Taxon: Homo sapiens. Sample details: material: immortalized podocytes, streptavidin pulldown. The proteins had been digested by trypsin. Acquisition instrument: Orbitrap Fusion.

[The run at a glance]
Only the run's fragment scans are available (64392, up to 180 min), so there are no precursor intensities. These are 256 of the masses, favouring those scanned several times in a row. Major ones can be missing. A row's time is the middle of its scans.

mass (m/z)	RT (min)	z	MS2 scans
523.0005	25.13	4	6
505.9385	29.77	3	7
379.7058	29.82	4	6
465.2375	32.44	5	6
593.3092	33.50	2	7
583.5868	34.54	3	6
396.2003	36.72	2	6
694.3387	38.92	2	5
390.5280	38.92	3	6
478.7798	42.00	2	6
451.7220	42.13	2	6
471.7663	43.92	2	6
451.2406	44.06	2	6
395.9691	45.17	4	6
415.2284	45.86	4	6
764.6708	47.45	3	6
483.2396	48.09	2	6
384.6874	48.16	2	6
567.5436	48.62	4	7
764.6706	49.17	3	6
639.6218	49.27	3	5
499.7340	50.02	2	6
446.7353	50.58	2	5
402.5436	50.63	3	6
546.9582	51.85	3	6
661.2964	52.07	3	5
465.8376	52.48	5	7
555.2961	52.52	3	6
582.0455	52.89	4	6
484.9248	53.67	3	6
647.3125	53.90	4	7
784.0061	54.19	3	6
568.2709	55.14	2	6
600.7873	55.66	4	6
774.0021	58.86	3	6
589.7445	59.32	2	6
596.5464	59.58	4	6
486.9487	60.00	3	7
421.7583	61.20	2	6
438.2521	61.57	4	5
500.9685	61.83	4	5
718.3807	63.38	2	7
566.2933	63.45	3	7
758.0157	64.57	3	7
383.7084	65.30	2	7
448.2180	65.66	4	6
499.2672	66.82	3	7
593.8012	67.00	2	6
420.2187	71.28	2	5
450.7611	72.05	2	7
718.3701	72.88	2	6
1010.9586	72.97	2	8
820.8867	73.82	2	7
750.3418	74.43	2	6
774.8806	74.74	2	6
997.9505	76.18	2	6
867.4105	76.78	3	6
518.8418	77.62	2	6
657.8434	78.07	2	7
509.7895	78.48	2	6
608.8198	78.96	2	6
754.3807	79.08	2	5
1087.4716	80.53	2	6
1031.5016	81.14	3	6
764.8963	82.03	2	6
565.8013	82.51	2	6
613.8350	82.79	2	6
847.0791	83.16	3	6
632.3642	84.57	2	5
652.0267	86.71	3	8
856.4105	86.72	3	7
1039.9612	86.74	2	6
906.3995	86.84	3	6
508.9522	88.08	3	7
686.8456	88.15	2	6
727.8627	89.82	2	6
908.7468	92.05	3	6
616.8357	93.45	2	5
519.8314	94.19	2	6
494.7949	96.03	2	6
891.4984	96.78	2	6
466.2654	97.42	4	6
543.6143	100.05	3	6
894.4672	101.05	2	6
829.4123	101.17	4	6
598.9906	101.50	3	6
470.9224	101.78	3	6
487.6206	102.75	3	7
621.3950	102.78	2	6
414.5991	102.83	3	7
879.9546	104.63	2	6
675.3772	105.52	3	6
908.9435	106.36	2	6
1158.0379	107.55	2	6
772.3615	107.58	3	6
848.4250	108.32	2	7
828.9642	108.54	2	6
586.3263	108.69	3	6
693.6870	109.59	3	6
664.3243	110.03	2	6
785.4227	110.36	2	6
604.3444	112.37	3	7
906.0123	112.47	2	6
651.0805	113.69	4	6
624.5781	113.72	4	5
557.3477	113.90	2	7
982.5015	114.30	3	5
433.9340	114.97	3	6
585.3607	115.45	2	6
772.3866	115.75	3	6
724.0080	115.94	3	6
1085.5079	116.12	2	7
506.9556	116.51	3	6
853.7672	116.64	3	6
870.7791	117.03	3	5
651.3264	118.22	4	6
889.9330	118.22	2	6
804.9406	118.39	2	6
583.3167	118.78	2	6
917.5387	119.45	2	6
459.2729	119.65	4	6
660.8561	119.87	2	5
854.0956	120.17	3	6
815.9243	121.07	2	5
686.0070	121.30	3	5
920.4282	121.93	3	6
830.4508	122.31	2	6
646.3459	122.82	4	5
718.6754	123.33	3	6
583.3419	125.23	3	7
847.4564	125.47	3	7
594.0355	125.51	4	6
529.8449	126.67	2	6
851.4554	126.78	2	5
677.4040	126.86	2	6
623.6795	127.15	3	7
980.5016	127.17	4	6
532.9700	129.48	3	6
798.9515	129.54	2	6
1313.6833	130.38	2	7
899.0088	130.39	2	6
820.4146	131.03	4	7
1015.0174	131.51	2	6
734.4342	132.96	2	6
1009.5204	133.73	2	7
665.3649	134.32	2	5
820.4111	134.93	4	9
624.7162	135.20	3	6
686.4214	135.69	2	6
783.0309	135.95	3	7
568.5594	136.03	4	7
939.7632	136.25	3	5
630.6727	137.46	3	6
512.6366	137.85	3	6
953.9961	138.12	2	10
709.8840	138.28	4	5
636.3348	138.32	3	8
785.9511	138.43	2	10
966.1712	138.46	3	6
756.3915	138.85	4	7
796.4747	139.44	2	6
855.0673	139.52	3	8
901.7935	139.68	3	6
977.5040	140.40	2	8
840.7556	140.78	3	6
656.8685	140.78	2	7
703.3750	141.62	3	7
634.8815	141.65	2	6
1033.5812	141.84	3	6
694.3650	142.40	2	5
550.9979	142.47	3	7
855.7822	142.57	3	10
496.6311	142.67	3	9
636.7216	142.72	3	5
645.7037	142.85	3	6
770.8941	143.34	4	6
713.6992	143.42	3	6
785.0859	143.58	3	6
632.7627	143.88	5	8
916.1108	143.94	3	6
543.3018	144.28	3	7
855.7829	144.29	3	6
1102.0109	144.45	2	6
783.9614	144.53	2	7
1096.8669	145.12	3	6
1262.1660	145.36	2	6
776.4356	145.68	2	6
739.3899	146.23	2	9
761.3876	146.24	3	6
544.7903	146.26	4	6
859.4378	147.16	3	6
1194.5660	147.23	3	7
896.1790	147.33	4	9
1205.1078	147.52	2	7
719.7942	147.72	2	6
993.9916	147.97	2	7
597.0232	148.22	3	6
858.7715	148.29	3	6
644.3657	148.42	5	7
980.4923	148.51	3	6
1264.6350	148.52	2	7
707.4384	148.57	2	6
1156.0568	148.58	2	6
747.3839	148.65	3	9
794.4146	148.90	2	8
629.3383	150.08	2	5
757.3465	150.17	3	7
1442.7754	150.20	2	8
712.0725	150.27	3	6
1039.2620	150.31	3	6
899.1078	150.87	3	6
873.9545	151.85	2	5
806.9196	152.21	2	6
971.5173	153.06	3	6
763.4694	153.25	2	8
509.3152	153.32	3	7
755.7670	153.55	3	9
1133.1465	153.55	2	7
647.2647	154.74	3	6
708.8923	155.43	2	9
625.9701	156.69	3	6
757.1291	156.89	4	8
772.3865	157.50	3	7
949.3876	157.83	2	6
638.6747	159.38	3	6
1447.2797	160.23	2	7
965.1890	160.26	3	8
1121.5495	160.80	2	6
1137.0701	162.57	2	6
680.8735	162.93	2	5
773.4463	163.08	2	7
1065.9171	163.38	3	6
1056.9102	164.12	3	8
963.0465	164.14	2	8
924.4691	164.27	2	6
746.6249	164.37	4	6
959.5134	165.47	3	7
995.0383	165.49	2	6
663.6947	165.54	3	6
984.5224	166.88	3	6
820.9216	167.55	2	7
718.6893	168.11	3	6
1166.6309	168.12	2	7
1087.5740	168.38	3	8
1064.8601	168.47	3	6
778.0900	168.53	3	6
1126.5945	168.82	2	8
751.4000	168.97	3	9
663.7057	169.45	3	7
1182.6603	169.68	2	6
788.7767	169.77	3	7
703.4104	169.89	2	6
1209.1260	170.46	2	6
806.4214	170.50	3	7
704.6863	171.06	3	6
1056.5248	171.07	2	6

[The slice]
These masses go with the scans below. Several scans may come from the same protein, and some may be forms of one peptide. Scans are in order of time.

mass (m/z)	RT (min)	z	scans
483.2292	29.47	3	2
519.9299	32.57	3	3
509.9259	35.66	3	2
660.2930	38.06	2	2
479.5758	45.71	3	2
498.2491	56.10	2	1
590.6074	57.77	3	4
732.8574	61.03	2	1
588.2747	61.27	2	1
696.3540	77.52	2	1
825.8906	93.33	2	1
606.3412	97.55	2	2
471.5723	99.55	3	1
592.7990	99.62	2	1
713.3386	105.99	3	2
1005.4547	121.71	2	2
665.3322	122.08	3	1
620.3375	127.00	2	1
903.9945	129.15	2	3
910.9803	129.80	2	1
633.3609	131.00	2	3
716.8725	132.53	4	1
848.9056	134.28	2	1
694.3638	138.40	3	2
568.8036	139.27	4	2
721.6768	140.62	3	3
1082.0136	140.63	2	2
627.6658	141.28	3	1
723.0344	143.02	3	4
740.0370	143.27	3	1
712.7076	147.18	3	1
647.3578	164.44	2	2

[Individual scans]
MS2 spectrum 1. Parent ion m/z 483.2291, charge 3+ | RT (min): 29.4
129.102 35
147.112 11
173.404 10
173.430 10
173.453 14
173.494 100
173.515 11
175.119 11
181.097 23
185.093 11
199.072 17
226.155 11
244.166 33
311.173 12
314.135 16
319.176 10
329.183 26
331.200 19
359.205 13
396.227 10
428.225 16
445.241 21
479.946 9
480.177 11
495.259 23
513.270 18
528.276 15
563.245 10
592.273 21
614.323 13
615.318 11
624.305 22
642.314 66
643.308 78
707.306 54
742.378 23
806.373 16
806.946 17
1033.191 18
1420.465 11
Candidate sequences:
#1 KAEPSEVDM[Oxidation]NSPK - 99%
Protein: Nucleolar RNA helicase 2 (DDX21, Q9NR30)
Peak assignments:
mz,ion
129.102,y1-H2O
147.112,y1
226.155,y2-H2O
244.166,y2
311.173,b3-H2O
314.135,internal-EPS
329.183,b3
331.200,y3
445.241,y4
495.259,b5-H2O
513.270,b5
528.276,y5-CH4SO
592.273,y5
624.305,b6-H2O
642.314,b6
643.308,y6-CH4SO
707.306,y6
742.378,y7-CH4SO
806.373,y7

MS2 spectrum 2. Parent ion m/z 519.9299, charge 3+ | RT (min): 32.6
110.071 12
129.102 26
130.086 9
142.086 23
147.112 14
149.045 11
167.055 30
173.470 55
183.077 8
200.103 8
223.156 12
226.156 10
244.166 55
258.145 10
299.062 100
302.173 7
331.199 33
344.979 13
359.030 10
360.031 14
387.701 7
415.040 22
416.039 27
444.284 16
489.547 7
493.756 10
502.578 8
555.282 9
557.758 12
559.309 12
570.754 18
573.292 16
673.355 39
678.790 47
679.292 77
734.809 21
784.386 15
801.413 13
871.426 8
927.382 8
Candidate sequences:
#1 KK[Carboxymethyl]EEPSQNDISPK - 55%
#2 K[Carboxymethyl]KEEPSQNDISPK - 20%
The site of the modification is ambiguous.
Protein: Nucleolar RNA helicase 2 (DDX21, Q9NR30), if the peptide is right
Peak assignments, taking the likeliest candidate:
mz,ion
129.102,y1-H2O
130.086,y1-NH3
147.112,y1
226.156,y2-H2O
244.166,y2
331.199,y3
444.284,y4
555.282,b4-H2O
557.758,b9(2+)
559.309,y5
573.292,b4
673.355,y6
784.386,y7-NH3
801.413,y7
871.426,y8-NH3

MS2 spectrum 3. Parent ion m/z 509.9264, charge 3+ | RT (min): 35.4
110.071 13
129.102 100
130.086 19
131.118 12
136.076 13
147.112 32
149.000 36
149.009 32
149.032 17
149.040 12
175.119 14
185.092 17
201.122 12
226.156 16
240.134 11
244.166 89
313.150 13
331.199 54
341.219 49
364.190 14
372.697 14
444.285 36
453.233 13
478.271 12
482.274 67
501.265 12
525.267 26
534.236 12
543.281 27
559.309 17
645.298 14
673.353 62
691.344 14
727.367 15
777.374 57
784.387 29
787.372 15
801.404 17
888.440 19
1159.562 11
Candidate sequences:
#1 [Formyl]-KKEEPSQNDISPK - 70%
#2 KK[Formyl]EEPSQNDISPK - 10%
#3 K[Formyl]KEEPSQNDISPK - 5%
The site of the modification is ambiguous.
Protein: Nucleolar RNA helicase 2 (DDX21, Q9NR30)
Peak assignments, taking the likeliest candidate:
mz,ion
129.102,a1
130.086,y1-NH3
147.112,y1
185.092,internal-PS
201.122,internal-IS
226.156,y2-H2O
244.166,y2
313.150,internal-PSQ
331.199,y3
364.190,b6(2+)
444.285,y4
525.267,b4-H2O
534.236,b9-NH3(2+)
543.281,b4
559.309,y5
673.353,y6
691.344,b12(2+)
727.367,b6
784.387,y7-NH3
801.404,y7
888.440,y8

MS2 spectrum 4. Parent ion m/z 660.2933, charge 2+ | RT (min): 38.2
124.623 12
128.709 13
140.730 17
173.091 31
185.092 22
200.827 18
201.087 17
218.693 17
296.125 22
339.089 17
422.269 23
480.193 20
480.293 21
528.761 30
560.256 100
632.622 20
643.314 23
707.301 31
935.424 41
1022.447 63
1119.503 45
Candidate sequences:
#1 AEPSEVDM[Oxidation]NSPK - 90%
Protein: Nucleolar RNA helicase 2 (DDX21, Q9NR30)
Peak assignments:
mz,ion
173.091,a2
185.092,internal-PS
201.087,b2
560.256,y10(2+)
707.301,y6
935.424,y8
1022.447,y9
1119.503,y10

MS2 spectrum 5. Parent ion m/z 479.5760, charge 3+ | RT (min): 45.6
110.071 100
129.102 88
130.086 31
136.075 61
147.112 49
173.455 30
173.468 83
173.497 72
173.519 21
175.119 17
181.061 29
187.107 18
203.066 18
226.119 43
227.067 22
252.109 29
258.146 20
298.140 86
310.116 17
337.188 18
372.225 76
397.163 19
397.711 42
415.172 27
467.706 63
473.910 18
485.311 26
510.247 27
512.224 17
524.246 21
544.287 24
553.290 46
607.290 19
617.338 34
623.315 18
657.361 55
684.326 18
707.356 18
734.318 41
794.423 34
Candidate sequences:
#1 QDAQSLHGDIPQK - 90%
Protein: Nucleolar RNA helicase 2 (DDX21, Q9NR30)
Peak assignments:
mz,ion
110.071,imm(H)
129.102,y1-H2O
130.086,y1-NH3
147.112,y1
227.067,b2-NH3
258.146,y2-NH3
310.116,internal-HGD
372.225,y3
397.711,y7(2+)
467.706,b9-H2O(2+)
485.311,y4
524.246,b10-H2O(2+)
553.290,y10-NH3(2+)
657.361,y6
794.423,y7

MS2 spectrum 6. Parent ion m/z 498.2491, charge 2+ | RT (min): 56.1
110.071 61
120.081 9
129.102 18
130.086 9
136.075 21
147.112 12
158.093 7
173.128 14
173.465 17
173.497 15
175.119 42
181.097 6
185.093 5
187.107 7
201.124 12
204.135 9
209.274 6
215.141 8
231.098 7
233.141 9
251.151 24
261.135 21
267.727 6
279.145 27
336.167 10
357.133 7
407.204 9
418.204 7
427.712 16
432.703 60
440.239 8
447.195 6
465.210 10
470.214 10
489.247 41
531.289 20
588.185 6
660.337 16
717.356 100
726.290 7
Candidate sequences:
#1 [Formyl]-LHGELQDR - 90%
Protein: Nucleolar RNA helicase 2 (DDX21, Q9NR30)
Peak assignments:
mz,ion
110.071,imm(H)
158.093,y1-NH3
175.119,y1
251.151,a2
261.135,b2-H2O
279.145,b2
336.167,b3
418.204,y3
427.712,y7(2+)
447.195,b4-H2O
465.210,b4
489.247,prec-H2O(2+)
531.289,y4
660.337,y5
717.356,y6

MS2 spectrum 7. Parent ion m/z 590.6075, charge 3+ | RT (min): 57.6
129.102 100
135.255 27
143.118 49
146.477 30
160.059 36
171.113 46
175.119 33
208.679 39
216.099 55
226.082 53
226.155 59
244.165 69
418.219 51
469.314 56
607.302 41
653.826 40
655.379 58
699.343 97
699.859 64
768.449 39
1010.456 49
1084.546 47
Candidate sequences: no confident match

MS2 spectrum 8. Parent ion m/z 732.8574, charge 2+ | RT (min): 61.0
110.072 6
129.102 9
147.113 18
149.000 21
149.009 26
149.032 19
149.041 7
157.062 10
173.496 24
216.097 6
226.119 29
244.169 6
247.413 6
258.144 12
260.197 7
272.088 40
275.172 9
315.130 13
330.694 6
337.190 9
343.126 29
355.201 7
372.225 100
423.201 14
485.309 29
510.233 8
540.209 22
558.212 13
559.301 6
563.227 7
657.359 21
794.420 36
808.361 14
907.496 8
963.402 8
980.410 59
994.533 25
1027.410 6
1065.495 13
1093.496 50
Compared with scan 5, this peptide measures about 27.99 Da heavier. Shared peaks include scan 5's y1, y3, y4, y6 and y7.
Candidate sequences:
#1 [Formyl]-QDAQSLHGDIPQK - 90%
Protein: Nucleolar RNA helicase 2 (DDX21, Q9NR30)
Peak assignments:
mz,ion
110.072,imm(H)
129.102,y1-H2O
147.113,y1
157.062,b1
216.097,internal-QS
226.119,internal-PQ
258.144,y2-NH3
272.088,b2
275.172,y2
315.130,a3
343.126,b3
355.201,y3-NH3
372.225,y3
423.201,internal-LHGD
485.309,y4
540.209,b5-H2O
558.212,b5
657.359,y6
794.420,y7
808.361,b7
907.496,y8
980.410,b9
994.533,y9
1065.495,a10
1093.496,b10

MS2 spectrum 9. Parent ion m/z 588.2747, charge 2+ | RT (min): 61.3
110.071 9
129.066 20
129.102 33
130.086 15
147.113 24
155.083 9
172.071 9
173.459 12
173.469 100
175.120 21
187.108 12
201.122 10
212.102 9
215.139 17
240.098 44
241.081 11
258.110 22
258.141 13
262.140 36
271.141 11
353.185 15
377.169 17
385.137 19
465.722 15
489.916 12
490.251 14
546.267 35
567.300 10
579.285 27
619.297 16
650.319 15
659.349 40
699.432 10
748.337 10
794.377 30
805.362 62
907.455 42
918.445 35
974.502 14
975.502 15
Candidate sequences:
#1 EQLGEEIDS[Formyl]K - 90%
Protein: Nucleolar RNA helicase 2 (DDX21, Q9NR30)
Peak assignments:
mz,ion
129.102,y1-H2O
130.086,y1-NH3
147.113,y1
240.098,b2-H2O
241.081,b2-NH3
258.110,b2
262.140,y2
353.185,b3-H2O
377.169,y3
490.251,y4
619.297,y5
748.337,y6
805.362,y7
918.445,y8

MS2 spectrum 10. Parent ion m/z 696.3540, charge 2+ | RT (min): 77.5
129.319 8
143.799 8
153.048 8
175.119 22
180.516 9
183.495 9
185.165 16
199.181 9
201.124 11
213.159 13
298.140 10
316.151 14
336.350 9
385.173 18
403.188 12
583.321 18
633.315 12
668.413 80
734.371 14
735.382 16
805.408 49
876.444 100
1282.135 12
Candidate sequences:
#1 LSDSIAATSELER - 99%
Protein: Thyroid receptor-interacting protein 11 (TRIP11, Q15643)
Peak assignments:
mz,ion
175.119,y1
201.124,b2
298.140,b3-H2O
316.151,b3
385.173,b4-H2O
403.188,b4
633.315,y5
734.371,y6
805.408,y7
876.444,y8

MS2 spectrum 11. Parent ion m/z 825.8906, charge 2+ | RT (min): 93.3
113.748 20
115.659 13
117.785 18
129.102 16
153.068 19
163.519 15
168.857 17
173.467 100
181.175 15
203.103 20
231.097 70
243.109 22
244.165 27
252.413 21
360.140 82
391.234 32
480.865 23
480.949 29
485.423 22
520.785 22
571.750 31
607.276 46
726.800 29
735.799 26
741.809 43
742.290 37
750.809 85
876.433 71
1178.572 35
Candidate sequences:
#1 TEEIAEEEETVFPK - 90%
Protein: Nucleolar RNA helicase 2 (DDX21, Q9NR30)
Peak assignments:
mz,ion
129.102,y1-H2O
203.103,a2
231.097,b2
244.165,y2
360.140,b3
391.234,y3

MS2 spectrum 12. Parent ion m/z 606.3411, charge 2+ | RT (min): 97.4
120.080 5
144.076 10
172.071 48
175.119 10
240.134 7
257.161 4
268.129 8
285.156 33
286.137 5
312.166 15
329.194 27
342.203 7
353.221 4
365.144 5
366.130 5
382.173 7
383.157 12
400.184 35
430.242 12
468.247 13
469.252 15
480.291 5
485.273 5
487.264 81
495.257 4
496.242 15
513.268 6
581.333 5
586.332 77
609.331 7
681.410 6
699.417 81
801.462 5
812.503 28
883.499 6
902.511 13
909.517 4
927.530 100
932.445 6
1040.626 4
Candidate sequences:
#1 NGIDILVGTPGR - 99%
Protein: Nucleolar RNA helicase 2 (DDX21, Q9NR30) (or a close relative)
Peak assignments:
mz,ion
144.076,a2
172.071,b2
175.119,y1
257.161,a3
268.129,b3-NH3
285.156,b3
312.166,y3-NH3
329.194,y3
342.203,internal-IDI
382.173,b4-H2O
383.157,b4-NH3
400.184,b4
430.242,y4
469.252,y5-H2O
485.273,a5
487.264,y5
495.257,b5-H2O
496.242,b5-NH3
513.268,b5
586.332,y6
609.331,b6-NH3
681.410,y7-H2O
699.417,y7
812.503,y8
883.499,b9
909.517,y9-H2O
927.530,y9

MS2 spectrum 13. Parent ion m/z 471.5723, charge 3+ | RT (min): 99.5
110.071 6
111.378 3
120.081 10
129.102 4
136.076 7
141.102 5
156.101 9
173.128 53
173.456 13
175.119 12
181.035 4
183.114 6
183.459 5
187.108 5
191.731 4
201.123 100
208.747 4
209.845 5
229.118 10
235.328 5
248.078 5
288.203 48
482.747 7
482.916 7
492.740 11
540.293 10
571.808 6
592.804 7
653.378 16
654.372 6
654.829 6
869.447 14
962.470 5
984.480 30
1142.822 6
Candidate sequences:
#1 DISLDSELHDLR - 99%
Protein: Thyroid receptor-interacting protein 11 (TRIP11, Q15643)
Peak assignments:
mz,ion
110.071,imm(H)
175.119,y1
201.123,a2
229.118,b2
288.203,y2
492.740,y8(2+)
540.293,y4
592.804,y10(2+)
653.378,y5
869.447,y7
984.480,y8

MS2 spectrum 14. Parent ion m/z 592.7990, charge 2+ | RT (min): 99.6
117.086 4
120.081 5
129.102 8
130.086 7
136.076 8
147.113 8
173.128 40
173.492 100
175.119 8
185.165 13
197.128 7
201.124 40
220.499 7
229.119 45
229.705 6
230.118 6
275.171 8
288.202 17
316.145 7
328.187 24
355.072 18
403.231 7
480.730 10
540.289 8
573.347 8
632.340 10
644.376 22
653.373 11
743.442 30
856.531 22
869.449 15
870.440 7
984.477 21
Relative to scan 13, this peptide measures about 228.11 Da lighter. The peaks in common include that scan's y1, y2, y4, y5, y7 and y8.
Candidate sequences:
#1 SLDSELHDLR - 99%
Protein: Thyroid receptor-interacting protein 11 (TRIP11, Q15643)
Peak assignments:
mz,ion
173.128,a2
175.119,y1
201.124,b2
288.202,y2
403.231,y3
540.289,y4
653.373,y5
869.449,y7
984.477,y8

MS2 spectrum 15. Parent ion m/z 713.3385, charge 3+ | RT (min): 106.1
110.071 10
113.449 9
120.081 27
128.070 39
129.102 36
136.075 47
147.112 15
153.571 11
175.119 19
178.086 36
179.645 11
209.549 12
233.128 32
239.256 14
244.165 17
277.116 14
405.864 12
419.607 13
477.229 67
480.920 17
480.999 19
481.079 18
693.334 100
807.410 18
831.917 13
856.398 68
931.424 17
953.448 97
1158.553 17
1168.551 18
Candidate sequences:
#1 KLSVAC[Carboxymethyl]FYGGTPYGGQFER - 90%
Protein: Nucleolar RNA helicase 2 (DDX21, Q9NR30)
Peak assignments:
mz,ion
120.081,imm(F)
136.075,imm(Y)
175.119,y1
477.229,y8(2+)
693.334,y6
807.410,b7
856.398,y7
953.448,y8
1168.551,y11

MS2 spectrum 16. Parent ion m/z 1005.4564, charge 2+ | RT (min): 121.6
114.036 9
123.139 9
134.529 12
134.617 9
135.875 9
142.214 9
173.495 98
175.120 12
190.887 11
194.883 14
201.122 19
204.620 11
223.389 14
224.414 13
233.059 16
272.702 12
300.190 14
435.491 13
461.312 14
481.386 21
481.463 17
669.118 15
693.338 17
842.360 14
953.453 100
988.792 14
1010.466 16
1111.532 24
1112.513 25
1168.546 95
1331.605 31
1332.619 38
Compared with scan 15, the neutral mass is about 128.10 Da lighter. Shared peaks include that scan's y1, y6, y8 and y11.
Candidate sequences:
#1 LSVAC[Carboxymethyl]FYGGTPYGGQFER - 90%
Protein: Nucleolar RNA helicase 2 (DDX21, Q9NR30)
Peak assignments:
mz,ion
175.120,y1
201.122,b2
233.059,internal-AC[Carboxymethyl]
300.190,b3
693.338,y6
842.360,b7
953.453,y8
1111.532,y10
1168.546,y11
1331.605,y12
1332.619,y12 13C

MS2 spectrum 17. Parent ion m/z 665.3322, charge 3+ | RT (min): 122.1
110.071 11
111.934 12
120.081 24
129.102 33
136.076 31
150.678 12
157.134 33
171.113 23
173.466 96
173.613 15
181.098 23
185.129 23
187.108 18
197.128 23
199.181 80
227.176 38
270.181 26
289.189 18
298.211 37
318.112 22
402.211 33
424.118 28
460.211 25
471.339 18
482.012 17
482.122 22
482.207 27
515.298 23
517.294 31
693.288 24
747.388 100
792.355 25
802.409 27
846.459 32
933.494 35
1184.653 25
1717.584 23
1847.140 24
Candidate sequences:
#1 LGVC[Carboxymethyl]FDVPTASVTEIQEK - 90%
Protein: Nucleolar RNA helicase 2 (DDX21, Q9NR30)
Peak assignments:
mz,ion
120.081,imm(F)
129.102,y1-H2O
171.113,b2
270.181,b3
318.112,internal-GVC[Carboxymethyl]
424.118,internal-C[Carboxymethyl]FD
517.294,y4
693.288,b6
747.388,y6
792.355,b7
846.459,y7
933.494,y8

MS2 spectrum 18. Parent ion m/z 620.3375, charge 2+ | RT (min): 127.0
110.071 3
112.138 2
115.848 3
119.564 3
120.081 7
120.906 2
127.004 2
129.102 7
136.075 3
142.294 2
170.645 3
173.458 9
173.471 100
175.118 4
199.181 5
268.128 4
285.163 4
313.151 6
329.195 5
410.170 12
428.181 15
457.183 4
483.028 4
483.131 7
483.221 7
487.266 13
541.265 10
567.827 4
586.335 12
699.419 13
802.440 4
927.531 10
Compared with scan 12, this peptide measures about 27.99 Da heavier. Shared peaks include scan 12's y1, y3, y5, y6, y7 and y9. Moved by the same mass: that scan's b3 to 313.151, b4 to 428.181, b5 to 541.265.
Candidate sequences:
#1 [Formyl]-NGIDILVGTPGR - 85%
Protein: Nucleolar RNA helicase 2 (DDX21, Q9NR30) (or a close relative)
Peak assignments:
mz,ion
175.118,y1
313.151,b3
329.195,y3
410.170,b4-H2O
428.181,b4
487.266,y5
541.265,b5
586.335,y6
699.419,y7
927.531,y9

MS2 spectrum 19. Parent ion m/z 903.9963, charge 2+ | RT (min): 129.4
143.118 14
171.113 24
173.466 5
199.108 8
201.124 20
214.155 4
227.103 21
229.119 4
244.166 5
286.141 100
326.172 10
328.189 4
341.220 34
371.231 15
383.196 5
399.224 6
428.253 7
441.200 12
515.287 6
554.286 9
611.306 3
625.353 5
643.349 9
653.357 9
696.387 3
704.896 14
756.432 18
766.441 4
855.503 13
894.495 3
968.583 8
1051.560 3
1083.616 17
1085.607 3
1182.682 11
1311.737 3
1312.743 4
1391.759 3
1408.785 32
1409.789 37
Candidate sequences:
#1 GLDIPEVDLVIQSSPPK - 99%
Protein: Nucleolar RNA helicase 2 (DDX21, Q9NR30)
Peak assignments:
mz,ion
143.118,a2
171.113,b2
199.108,internal-PE-CO
201.124,internal-LD-CO
227.103,internal-PE
229.119,internal-LD
244.166,y2
286.141,b3
326.172,internal-DIP
328.189,internal-VDL
341.220,y3
371.231,a4
399.224,b4
428.253,y4
441.200,internal-PEVD
515.287,y5
554.286,internal-PEVDL
643.349,y6
653.357,internal-PEVDLV
696.387,y13-NH3(2+)
704.896,y13(2+)
756.432,y7
855.503,y8
968.583,y9
1051.560,b10
1083.616,y10
1182.682,y11
1311.737,y12
1312.743,y12 13C
1391.759,y13-NH3
1408.785,y13
1409.789,y13 13C

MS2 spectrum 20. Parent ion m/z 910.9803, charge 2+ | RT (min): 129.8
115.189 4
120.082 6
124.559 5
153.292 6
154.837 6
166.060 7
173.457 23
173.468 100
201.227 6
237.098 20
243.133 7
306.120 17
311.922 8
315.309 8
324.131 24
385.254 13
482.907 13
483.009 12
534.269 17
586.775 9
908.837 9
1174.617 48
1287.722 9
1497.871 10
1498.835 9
Candidate sequences:
#1 [Formyl]-HASPILPITEFSDIPR - 35%
Protein: Lamina-associated polypeptide 2, isoforms beta/gamma (TMPO, P42167), if the peptide is right
Peak assignments:
mz,ion
120.082,imm(F)
166.060,b1
237.098,b2
306.120,b3-H2O
324.131,b3
385.254,y3
534.269,b5
1174.617,y10

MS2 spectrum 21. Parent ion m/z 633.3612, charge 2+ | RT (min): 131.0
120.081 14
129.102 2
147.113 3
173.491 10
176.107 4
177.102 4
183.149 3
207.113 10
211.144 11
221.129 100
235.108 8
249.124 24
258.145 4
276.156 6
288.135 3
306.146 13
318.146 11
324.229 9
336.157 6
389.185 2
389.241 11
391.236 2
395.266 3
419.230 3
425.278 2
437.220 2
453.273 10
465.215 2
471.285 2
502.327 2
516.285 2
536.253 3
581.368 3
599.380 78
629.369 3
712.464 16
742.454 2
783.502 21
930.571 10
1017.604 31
Candidate sequences:
#1 TFSFAIPLIEK - 99%
Protein: Nucleolar RNA helicase 2 (DDX21, Q9NR30)
Peak assignments:
mz,ion
120.081,imm(F)
129.102,y1-H2O
147.113,y1
183.149,internal-IP-CO
207.113,internal-FS-CO
211.144,internal-IP
221.129,a2
235.108,internal-FS
249.124,b2
258.145,y2-H2O
276.156,y2
288.135,internal-SFA-H2O
306.146,internal-SFA
318.146,b3-H2O
324.229,internal-IPL
336.157,b3
389.241,y3
395.266,internal-AIPL
419.230,internal-SFAI
453.273,internal-PLIE
465.215,b4-H2O
502.327,y4
536.253,b5-H2O
581.368,y5-H2O
599.380,y5
712.464,y6
783.502,y7
930.571,y8
1017.604,y9

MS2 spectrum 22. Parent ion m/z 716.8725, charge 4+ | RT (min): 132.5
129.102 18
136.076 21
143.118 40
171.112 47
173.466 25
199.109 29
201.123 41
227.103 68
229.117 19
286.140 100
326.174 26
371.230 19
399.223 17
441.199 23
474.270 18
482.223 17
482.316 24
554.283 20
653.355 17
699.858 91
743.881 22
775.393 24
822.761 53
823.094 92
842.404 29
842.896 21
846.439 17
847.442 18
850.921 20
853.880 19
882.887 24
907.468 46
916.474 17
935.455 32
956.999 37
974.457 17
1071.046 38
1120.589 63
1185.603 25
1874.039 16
Candidate sequences:
#1 GLDIPEVDLVIQSSPPK[Carboxymethyl]DVESYIHR - 30%
Protein: Nucleolar RNA helicase 2 (DDX21, Q9NR30), if the peptide is right
Peak assignments:
mz,ion
136.076,imm(Y)
143.118,a2
171.112,b2
199.109,internal-PE-CO
201.123,internal-LD-CO
227.103,internal-PE
229.117,internal-LD
286.140,b3
326.174,internal-DIP
371.230,a4
399.223,b4
441.199,internal-PEVD
554.283,internal-PEVDL
653.355,internal-PEVDLV
699.858,y11(2+)
822.761,y21(3+)
823.094,y21(3+) 13C
842.404,y14-NH3(2+)
850.921,y14(2+)
907.468,y15(2+)
956.999,y16(2+)
1071.046,y18(2+)
1120.589,y19(2+)

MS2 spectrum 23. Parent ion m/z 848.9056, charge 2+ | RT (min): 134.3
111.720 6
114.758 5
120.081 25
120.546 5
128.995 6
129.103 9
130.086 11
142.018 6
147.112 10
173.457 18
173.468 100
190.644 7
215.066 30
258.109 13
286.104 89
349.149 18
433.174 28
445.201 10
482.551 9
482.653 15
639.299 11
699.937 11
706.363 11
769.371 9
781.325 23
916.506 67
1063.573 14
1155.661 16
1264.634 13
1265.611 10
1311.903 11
Candidate sequences:
#1 [Formyl]-EGAFSNFPISEETIK - 90%
Protein: Nucleolar RNA helicase 2 (DDX21, Q9NR30) (or a close relative)
Peak assignments:
mz,ion
120.081,imm(F)
129.103,y1-H2O
130.086,y1-NH3
147.112,y1
215.066,b2
258.109,a3
286.104,b3
349.149,internal-FSN
433.174,b4
706.363,y6
781.325,b7
916.506,y8
1063.573,y9
1264.634,y11

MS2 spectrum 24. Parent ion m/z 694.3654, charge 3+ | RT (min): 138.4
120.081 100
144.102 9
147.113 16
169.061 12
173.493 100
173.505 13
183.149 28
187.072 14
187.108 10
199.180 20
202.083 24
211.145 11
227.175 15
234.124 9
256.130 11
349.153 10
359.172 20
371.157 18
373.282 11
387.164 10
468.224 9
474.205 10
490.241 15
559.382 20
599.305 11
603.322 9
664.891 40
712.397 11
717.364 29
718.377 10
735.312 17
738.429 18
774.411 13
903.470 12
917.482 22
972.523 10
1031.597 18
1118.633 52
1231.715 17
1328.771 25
Candidate sequences:
#1 EGAFSNFPISEETIK[Carboxymethyl]LLK - 75%
Protein: Nucleolar RNA helicase 2 (DDX21, Q9NR30) (or a close relative), if the peptide is right
Peak assignments:
mz,ion
120.081,imm(F)
147.113,y1
169.061,b2-H2O
183.149,internal-PI-CO
187.072,b2
199.180,internal-LL-CO
202.083,internal-SN
211.145,internal-PI
227.175,internal-LL
349.153,internal-FSN
359.172,internal-NFP
373.282,y3
387.164,b4-H2O
474.205,b5-H2O
559.382,y4
664.891,y11(2+)
735.312,b7-H2O
738.429,y12(2+)
1031.597,y8
1118.633,y9
1231.715,y10
1328.771,y11

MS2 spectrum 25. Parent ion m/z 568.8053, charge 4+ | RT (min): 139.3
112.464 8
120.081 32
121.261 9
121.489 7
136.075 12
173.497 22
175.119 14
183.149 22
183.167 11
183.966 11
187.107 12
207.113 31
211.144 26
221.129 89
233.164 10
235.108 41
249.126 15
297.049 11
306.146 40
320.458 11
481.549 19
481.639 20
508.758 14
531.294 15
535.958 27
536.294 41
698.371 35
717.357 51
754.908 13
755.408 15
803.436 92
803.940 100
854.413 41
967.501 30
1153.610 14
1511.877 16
Against scan 6, this peptide measures about 1276.71 Da heavier. The peaks in common include that scan's y1, y4 and y6.
Candidate sequences:
#1 TFSFAIPLIEK[Carboxymethyl]LHGELQDR - 75%
Protein: Nucleolar RNA helicase 2 (DDX21, Q9NR30), if the peptide is right
Peak assignments:
mz,ion
120.081,imm(F)
175.119,y1
183.149,internal-IP-CO
207.113,internal-FS-CO
211.144,internal-IP
221.129,a2
235.108,internal-FS
249.126,b2
306.146,internal-SFA
531.294,y4
535.958,y13(3+)
536.294,y13(3+) 13C
698.371,y11(2+)
717.357,y6
754.908,y12(2+)
755.408,y12(2+) 13C
803.436,y13(2+)
803.940,y13(2+) 13C
854.413,y7
967.501,y8
1153.610,y9

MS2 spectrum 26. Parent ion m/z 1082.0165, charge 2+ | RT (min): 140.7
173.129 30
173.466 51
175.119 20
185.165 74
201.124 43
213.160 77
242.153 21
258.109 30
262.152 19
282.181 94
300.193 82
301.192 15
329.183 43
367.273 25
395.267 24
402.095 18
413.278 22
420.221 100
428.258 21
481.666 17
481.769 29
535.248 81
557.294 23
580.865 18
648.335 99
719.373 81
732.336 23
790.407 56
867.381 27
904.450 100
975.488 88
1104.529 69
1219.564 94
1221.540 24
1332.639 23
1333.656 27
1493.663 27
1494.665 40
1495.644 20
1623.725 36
Candidate sequences:
#1 VISLQEC[Carboxymethyl]LDEANAALDSASR - 99%
Protein: Thyroid receptor-interacting protein 11 (TRIP11, Q15643)
Peak assignments:
mz,ion
173.129,internal-IS-CO
175.119,y1
185.165,a2
201.124,internal-IS
213.160,b2
242.153,internal-LQ
258.109,internal-QE
262.152,y2
282.181,b3-H2O
300.193,b3
329.183,internal-SLQ
395.267,b4-H2O
413.278,b4
420.221,y4
535.248,y5
648.335,y6
719.373,y7
790.407,y8
904.450,y9
975.488,y10
1104.529,y11
1219.564,y12
1332.639,y13
1493.663,y14
1494.665,y14 13C

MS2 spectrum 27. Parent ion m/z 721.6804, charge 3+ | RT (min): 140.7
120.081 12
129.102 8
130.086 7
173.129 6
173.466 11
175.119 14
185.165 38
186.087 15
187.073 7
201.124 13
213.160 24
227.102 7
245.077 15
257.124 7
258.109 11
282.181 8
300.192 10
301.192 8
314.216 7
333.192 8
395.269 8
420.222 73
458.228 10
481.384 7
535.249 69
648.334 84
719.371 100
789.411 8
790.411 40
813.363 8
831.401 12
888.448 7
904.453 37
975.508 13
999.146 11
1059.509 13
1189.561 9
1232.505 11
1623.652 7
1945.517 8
The same neutral mass as scan 26, in a different charge state and at about the same time. The peaks in common include that scan's b3, y1, y4, y5, y6, y7, y8 and y9.
Candidate sequences:
#1 VISLQEC[Carboxymethyl]LDEANAALDSASR - 99%
Protein: Thyroid receptor-interacting protein 11 (TRIP11, Q15643)
Peak assignments:
mz,ion
173.129,internal-IS-CO
175.119,y1
185.165,a2
186.087,internal-AN
201.124,internal-IS
213.160,b2
245.077,internal-DE
257.124,internal-ANA
258.109,internal-QE
282.181,b3-H2O
300.192,b3
333.192,y3
395.269,b4-H2O
420.222,y4
458.228,internal-SLQE
535.249,y5
648.334,y6
719.371,y7
790.411,y8
831.401,b7
904.453,y9
1059.509,b9

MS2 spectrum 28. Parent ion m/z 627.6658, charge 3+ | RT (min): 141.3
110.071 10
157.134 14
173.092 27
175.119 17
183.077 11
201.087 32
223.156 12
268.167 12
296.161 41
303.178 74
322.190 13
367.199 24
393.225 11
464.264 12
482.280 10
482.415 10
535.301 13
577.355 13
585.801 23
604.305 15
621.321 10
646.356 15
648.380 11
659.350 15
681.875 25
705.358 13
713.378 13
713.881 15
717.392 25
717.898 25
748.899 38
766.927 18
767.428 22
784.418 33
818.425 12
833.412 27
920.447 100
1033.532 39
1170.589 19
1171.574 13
Candidate sequences:
#1 EALAAALAHISGATSVDQR - 99%
Protein: Nucleolar RNA helicase 2 (DDX21, Q9NR30)
Peak assignments:
mz,ion
110.071,imm(H)
173.092,a2
175.119,y1
183.077,b2-H2O
201.087,b2
296.161,b3-H2O
303.178,y2
322.190,internal-LAH
367.199,b4-H2O
393.225,internal-ALAH
585.801,y11(2+)
604.305,y5
621.321,y12(2+)
705.358,y6
713.378,y14(2+)
713.881,y14(2+) 13C
748.899,y15(2+)
784.418,y16(2+)
833.412,y8
920.447,y9
1033.532,y10
1170.589,y11

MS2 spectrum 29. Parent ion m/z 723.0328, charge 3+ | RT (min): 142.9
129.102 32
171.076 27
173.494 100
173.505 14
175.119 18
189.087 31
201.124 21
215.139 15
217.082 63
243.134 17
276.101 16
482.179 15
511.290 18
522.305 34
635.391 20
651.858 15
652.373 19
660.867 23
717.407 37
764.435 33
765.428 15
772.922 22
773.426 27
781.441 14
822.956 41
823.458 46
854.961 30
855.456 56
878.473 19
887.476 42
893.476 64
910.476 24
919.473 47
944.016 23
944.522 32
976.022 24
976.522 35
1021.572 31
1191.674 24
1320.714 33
Candidate sequences:
#1 TDLEM[Oxidation]QIEGLKEELAYLR - 50%
Protein: Keratin, type I cytoskeletal 16 (KRT16, P08779) (or a close relative), a common contaminant, if the peptide is right
Peak assignments:
mz,ion
175.119,y1
189.087,a2
215.139,internal-LE-CO
217.082,b2
243.134,internal-LE
276.101,internal-M[Oxidation]Q
511.290,y8(2+)
522.305,y4
635.391,y5
651.858,y11-H2O(2+)
660.867,y11(2+)
717.407,y12(2+)
764.435,y6
772.922,y13-NH3(2+)
773.426,y13-NH3(2+) 13C
781.441,y13(2+)
822.956,y14-CH4SO(2+)
823.458,y14-CH4SO(2+) 13C
854.961,y14(2+)
855.456,y14(2+) 13C
887.476,y15-CH4SO(2+)
893.476,y7
910.476,y15-H2O(2+)
919.473,y15(2+)
944.016,y16-CH4SO(2+)
944.522,y16-CH4SO(2+) 13C
976.022,y16(2+)
976.522,y16(2+) 13C
1021.572,y8
1191.674,y10
1320.714,y11

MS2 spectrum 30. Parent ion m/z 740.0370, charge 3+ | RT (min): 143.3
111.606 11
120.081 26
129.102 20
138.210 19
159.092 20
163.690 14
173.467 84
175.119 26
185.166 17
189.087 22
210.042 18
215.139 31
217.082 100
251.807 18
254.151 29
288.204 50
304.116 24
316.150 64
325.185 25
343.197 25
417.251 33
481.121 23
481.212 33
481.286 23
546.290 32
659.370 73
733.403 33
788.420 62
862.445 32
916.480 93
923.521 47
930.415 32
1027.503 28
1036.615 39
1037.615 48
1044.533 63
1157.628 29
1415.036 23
Candidate sequences:
#1 SEVLSESSELLQQELEELR - 90%
Protein: Thyroid receptor-interacting protein 11 (TRIP11, Q15643)
Peak assignments:
mz,ion
175.119,y1
189.087,a2
217.082,b2
288.204,y2
304.116,internal-SES
316.150,b3
417.251,y3
546.290,y4
659.370,y5
788.420,y6
916.480,y7
930.415,b9-H2O
1027.503,y8-NH3
1044.533,y8
1157.628,y9

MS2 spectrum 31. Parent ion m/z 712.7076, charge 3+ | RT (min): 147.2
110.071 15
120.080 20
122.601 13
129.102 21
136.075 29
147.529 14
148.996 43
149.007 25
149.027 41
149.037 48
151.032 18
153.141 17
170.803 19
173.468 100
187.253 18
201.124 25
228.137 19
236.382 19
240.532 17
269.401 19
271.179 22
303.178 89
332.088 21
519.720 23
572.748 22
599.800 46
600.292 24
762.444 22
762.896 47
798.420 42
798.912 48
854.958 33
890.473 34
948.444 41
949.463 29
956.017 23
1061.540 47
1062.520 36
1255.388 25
Candidate sequences:
#1 GAVEALAAALAHIS[Formyl]GATSVDQR - 15%
#2 GAVEALAAALAHISGATS[Formyl]VDQR - 15%
#3 GAVEALAAALAHISGAT[Formyl]SVDQR - 5%
The site of the modification is ambiguous.
Protein: Nucleolar RNA helicase 2 (DDX21, Q9NR30), if the peptide is right
Peak assignments, taking the likeliest candidate:
mz,ion
110.071,imm(H)
228.137,b3
303.178,y2
599.800,y11(2+)
762.896,y15(2+)
798.420,y16(2+)
854.958,y17(2+)
890.473,y18(2+)
948.444,y9
1061.540,y10

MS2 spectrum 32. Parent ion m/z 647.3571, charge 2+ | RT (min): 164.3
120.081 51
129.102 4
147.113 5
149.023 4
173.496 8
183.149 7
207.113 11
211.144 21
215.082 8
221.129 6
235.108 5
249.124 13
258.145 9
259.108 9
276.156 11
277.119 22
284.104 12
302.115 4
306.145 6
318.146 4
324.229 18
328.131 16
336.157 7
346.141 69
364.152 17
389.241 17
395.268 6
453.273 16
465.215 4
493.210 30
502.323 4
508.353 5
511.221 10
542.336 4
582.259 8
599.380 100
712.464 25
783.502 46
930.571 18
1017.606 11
Against scan 21, this peptide measures about 27.99 Da heavier. Recurring here: that scan's y2, y3, y4, y5, y6, y7, y8 and y9. Moved by the same mass: that scan's b2 to 277.119, b3 to 364.152.
Candidate sequences:
#1 [Formyl]-TFSFAIPLIEK - 90%
Protein: Nucleolar RNA helicase 2 (DDX21, Q9NR30)
Peak assignments:
mz,ion
120.081,imm(F)
129.102,y1-H2O
147.113,y1
183.149,internal-IP-CO
207.113,internal-FS-CO
211.144,internal-IP
235.108,internal-FS
249.124,a2
258.145,y2-H2O
259.108,b2-H2O
276.156,y2
277.119,b2
306.145,internal-SFA
324.229,internal-IPL
336.157,a3
346.141,b3-H2O
364.152,b3
389.241,y3
395.268,internal-AIPL
453.273,internal-PLIE
493.210,b4-H2O
502.323,y4
511.221,b4
582.259,b5
599.380,y5
712.464,y6
783.502,y7
930.571,y8
1017.606,y9

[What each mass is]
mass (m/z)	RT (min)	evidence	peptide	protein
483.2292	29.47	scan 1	KAEPSEVDM[Oxidation]NSPK	DDX21
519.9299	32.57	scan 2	KK[Carboxymethyl]EEPSQNDISPK (uncertain)	DDX21, if the peptide is right
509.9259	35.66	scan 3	[Formyl]-KKEEPSQNDISPK (site uncertain)	DDX21
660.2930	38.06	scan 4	AEPSEVDM[Oxidation]NSPK	DDX21
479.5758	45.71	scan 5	QDAQSLHGDIPQK	DDX21
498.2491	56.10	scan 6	[Formyl]-LHGELQDR	DDX21
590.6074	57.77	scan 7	unassigned	-
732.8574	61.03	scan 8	[Formyl]-QDAQSLHGDIPQK	DDX21
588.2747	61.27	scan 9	EQLGEEIDS[Formyl]K	DDX21
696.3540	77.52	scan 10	LSDSIAATSELER	TRIP11
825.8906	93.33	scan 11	TEEIAEEEETVFPK	DDX21
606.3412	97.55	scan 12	NGIDILVGTPGR	DDX21 (or a close relative)
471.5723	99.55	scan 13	DISLDSELHDLR	TRIP11
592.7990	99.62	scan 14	SLDSELHDLR	TRIP11
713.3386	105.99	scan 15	KLSVAC[Carboxymethyl]FYGGTPYGGQFER	DDX21
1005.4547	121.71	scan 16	LSVAC[Carboxymethyl]FYGGTPYGGQFER	DDX21
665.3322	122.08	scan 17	LGVC[Carboxymethyl]FDVPTASVTEIQEK	DDX21
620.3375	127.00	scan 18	[Formyl]-NGIDILVGTPGR	DDX21 (or a close relative)
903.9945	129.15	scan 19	GLDIPEVDLVIQSSPPK	DDX21
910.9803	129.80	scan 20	[Formyl]-HASPILPITEFSDIPR (only a guess)	TMPO, if the peptide is right
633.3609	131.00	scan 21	TFSFAIPLIEK	DDX21
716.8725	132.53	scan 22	GLDIPEVDLVIQSSPPK[Carboxymethyl]DVESYIHR (only a guess)	DDX21, if the peptide is right
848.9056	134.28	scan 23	[Formyl]-EGAFSNFPISEETIK	DDX21 (or a close relative)
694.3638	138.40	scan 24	EGAFSNFPISEETIK[Carboxymethyl]LLK (uncertain)	DDX21 (or a close relative), if the peptide is right
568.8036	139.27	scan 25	TFSFAIPLIEK[Carboxymethyl]LHGELQDR (uncertain)	DDX21, if the peptide is right
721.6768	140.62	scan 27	VISLQEC[Carboxymethyl]LDEANAALDSASR	TRIP11
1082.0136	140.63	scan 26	VISLQEC[Carboxymethyl]LDEANAALDSASR	TRIP11
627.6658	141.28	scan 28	EALAAALAHISGATSVDQR	DDX21
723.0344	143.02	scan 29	TDLEM[Oxidation]QIEGLKEELAYLR (uncertain)	KRT16 (or a close relative), a contaminant, if the peptide is right
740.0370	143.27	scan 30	SEVLSESSELLQQELEELR	TRIP11
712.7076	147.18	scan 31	GAVEALAAALAHIS[Formyl]GATSVDQR (only a guess)	DDX21, if the peptide is right
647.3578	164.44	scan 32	[Formyl]-TFSFAIPLIEK	DDX21

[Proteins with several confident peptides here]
- Scans 1, 3, 4, 5, 6, 8, 9, 11, 12, 15, 16, 17, 18, 19, 21, 23, 28 and 32: 15 peptides of Nucleolar RNA helicase 2 (DDX21, Q9NR30). These scans cover residues 41-54, 61-73, 79-91, 185-199, 237-255, 286-304, 307-318, 462-474, 500-516, 609-627, 659-668 and 679-696 of its 783 residues. 2 of the peptides could also come from a close relative. Scans 2, 22, 24, 25 and 31 may belong here too.
- Scans 10, 13, 14, 26, 27 and 30: 5 peptides of Thyroid receptor-interacting protein 11 (TRIP11, Q15643). These scans cover residues 462-473, 1335-1353, 1373-1385 and 1716-1735 of its 1979 residues.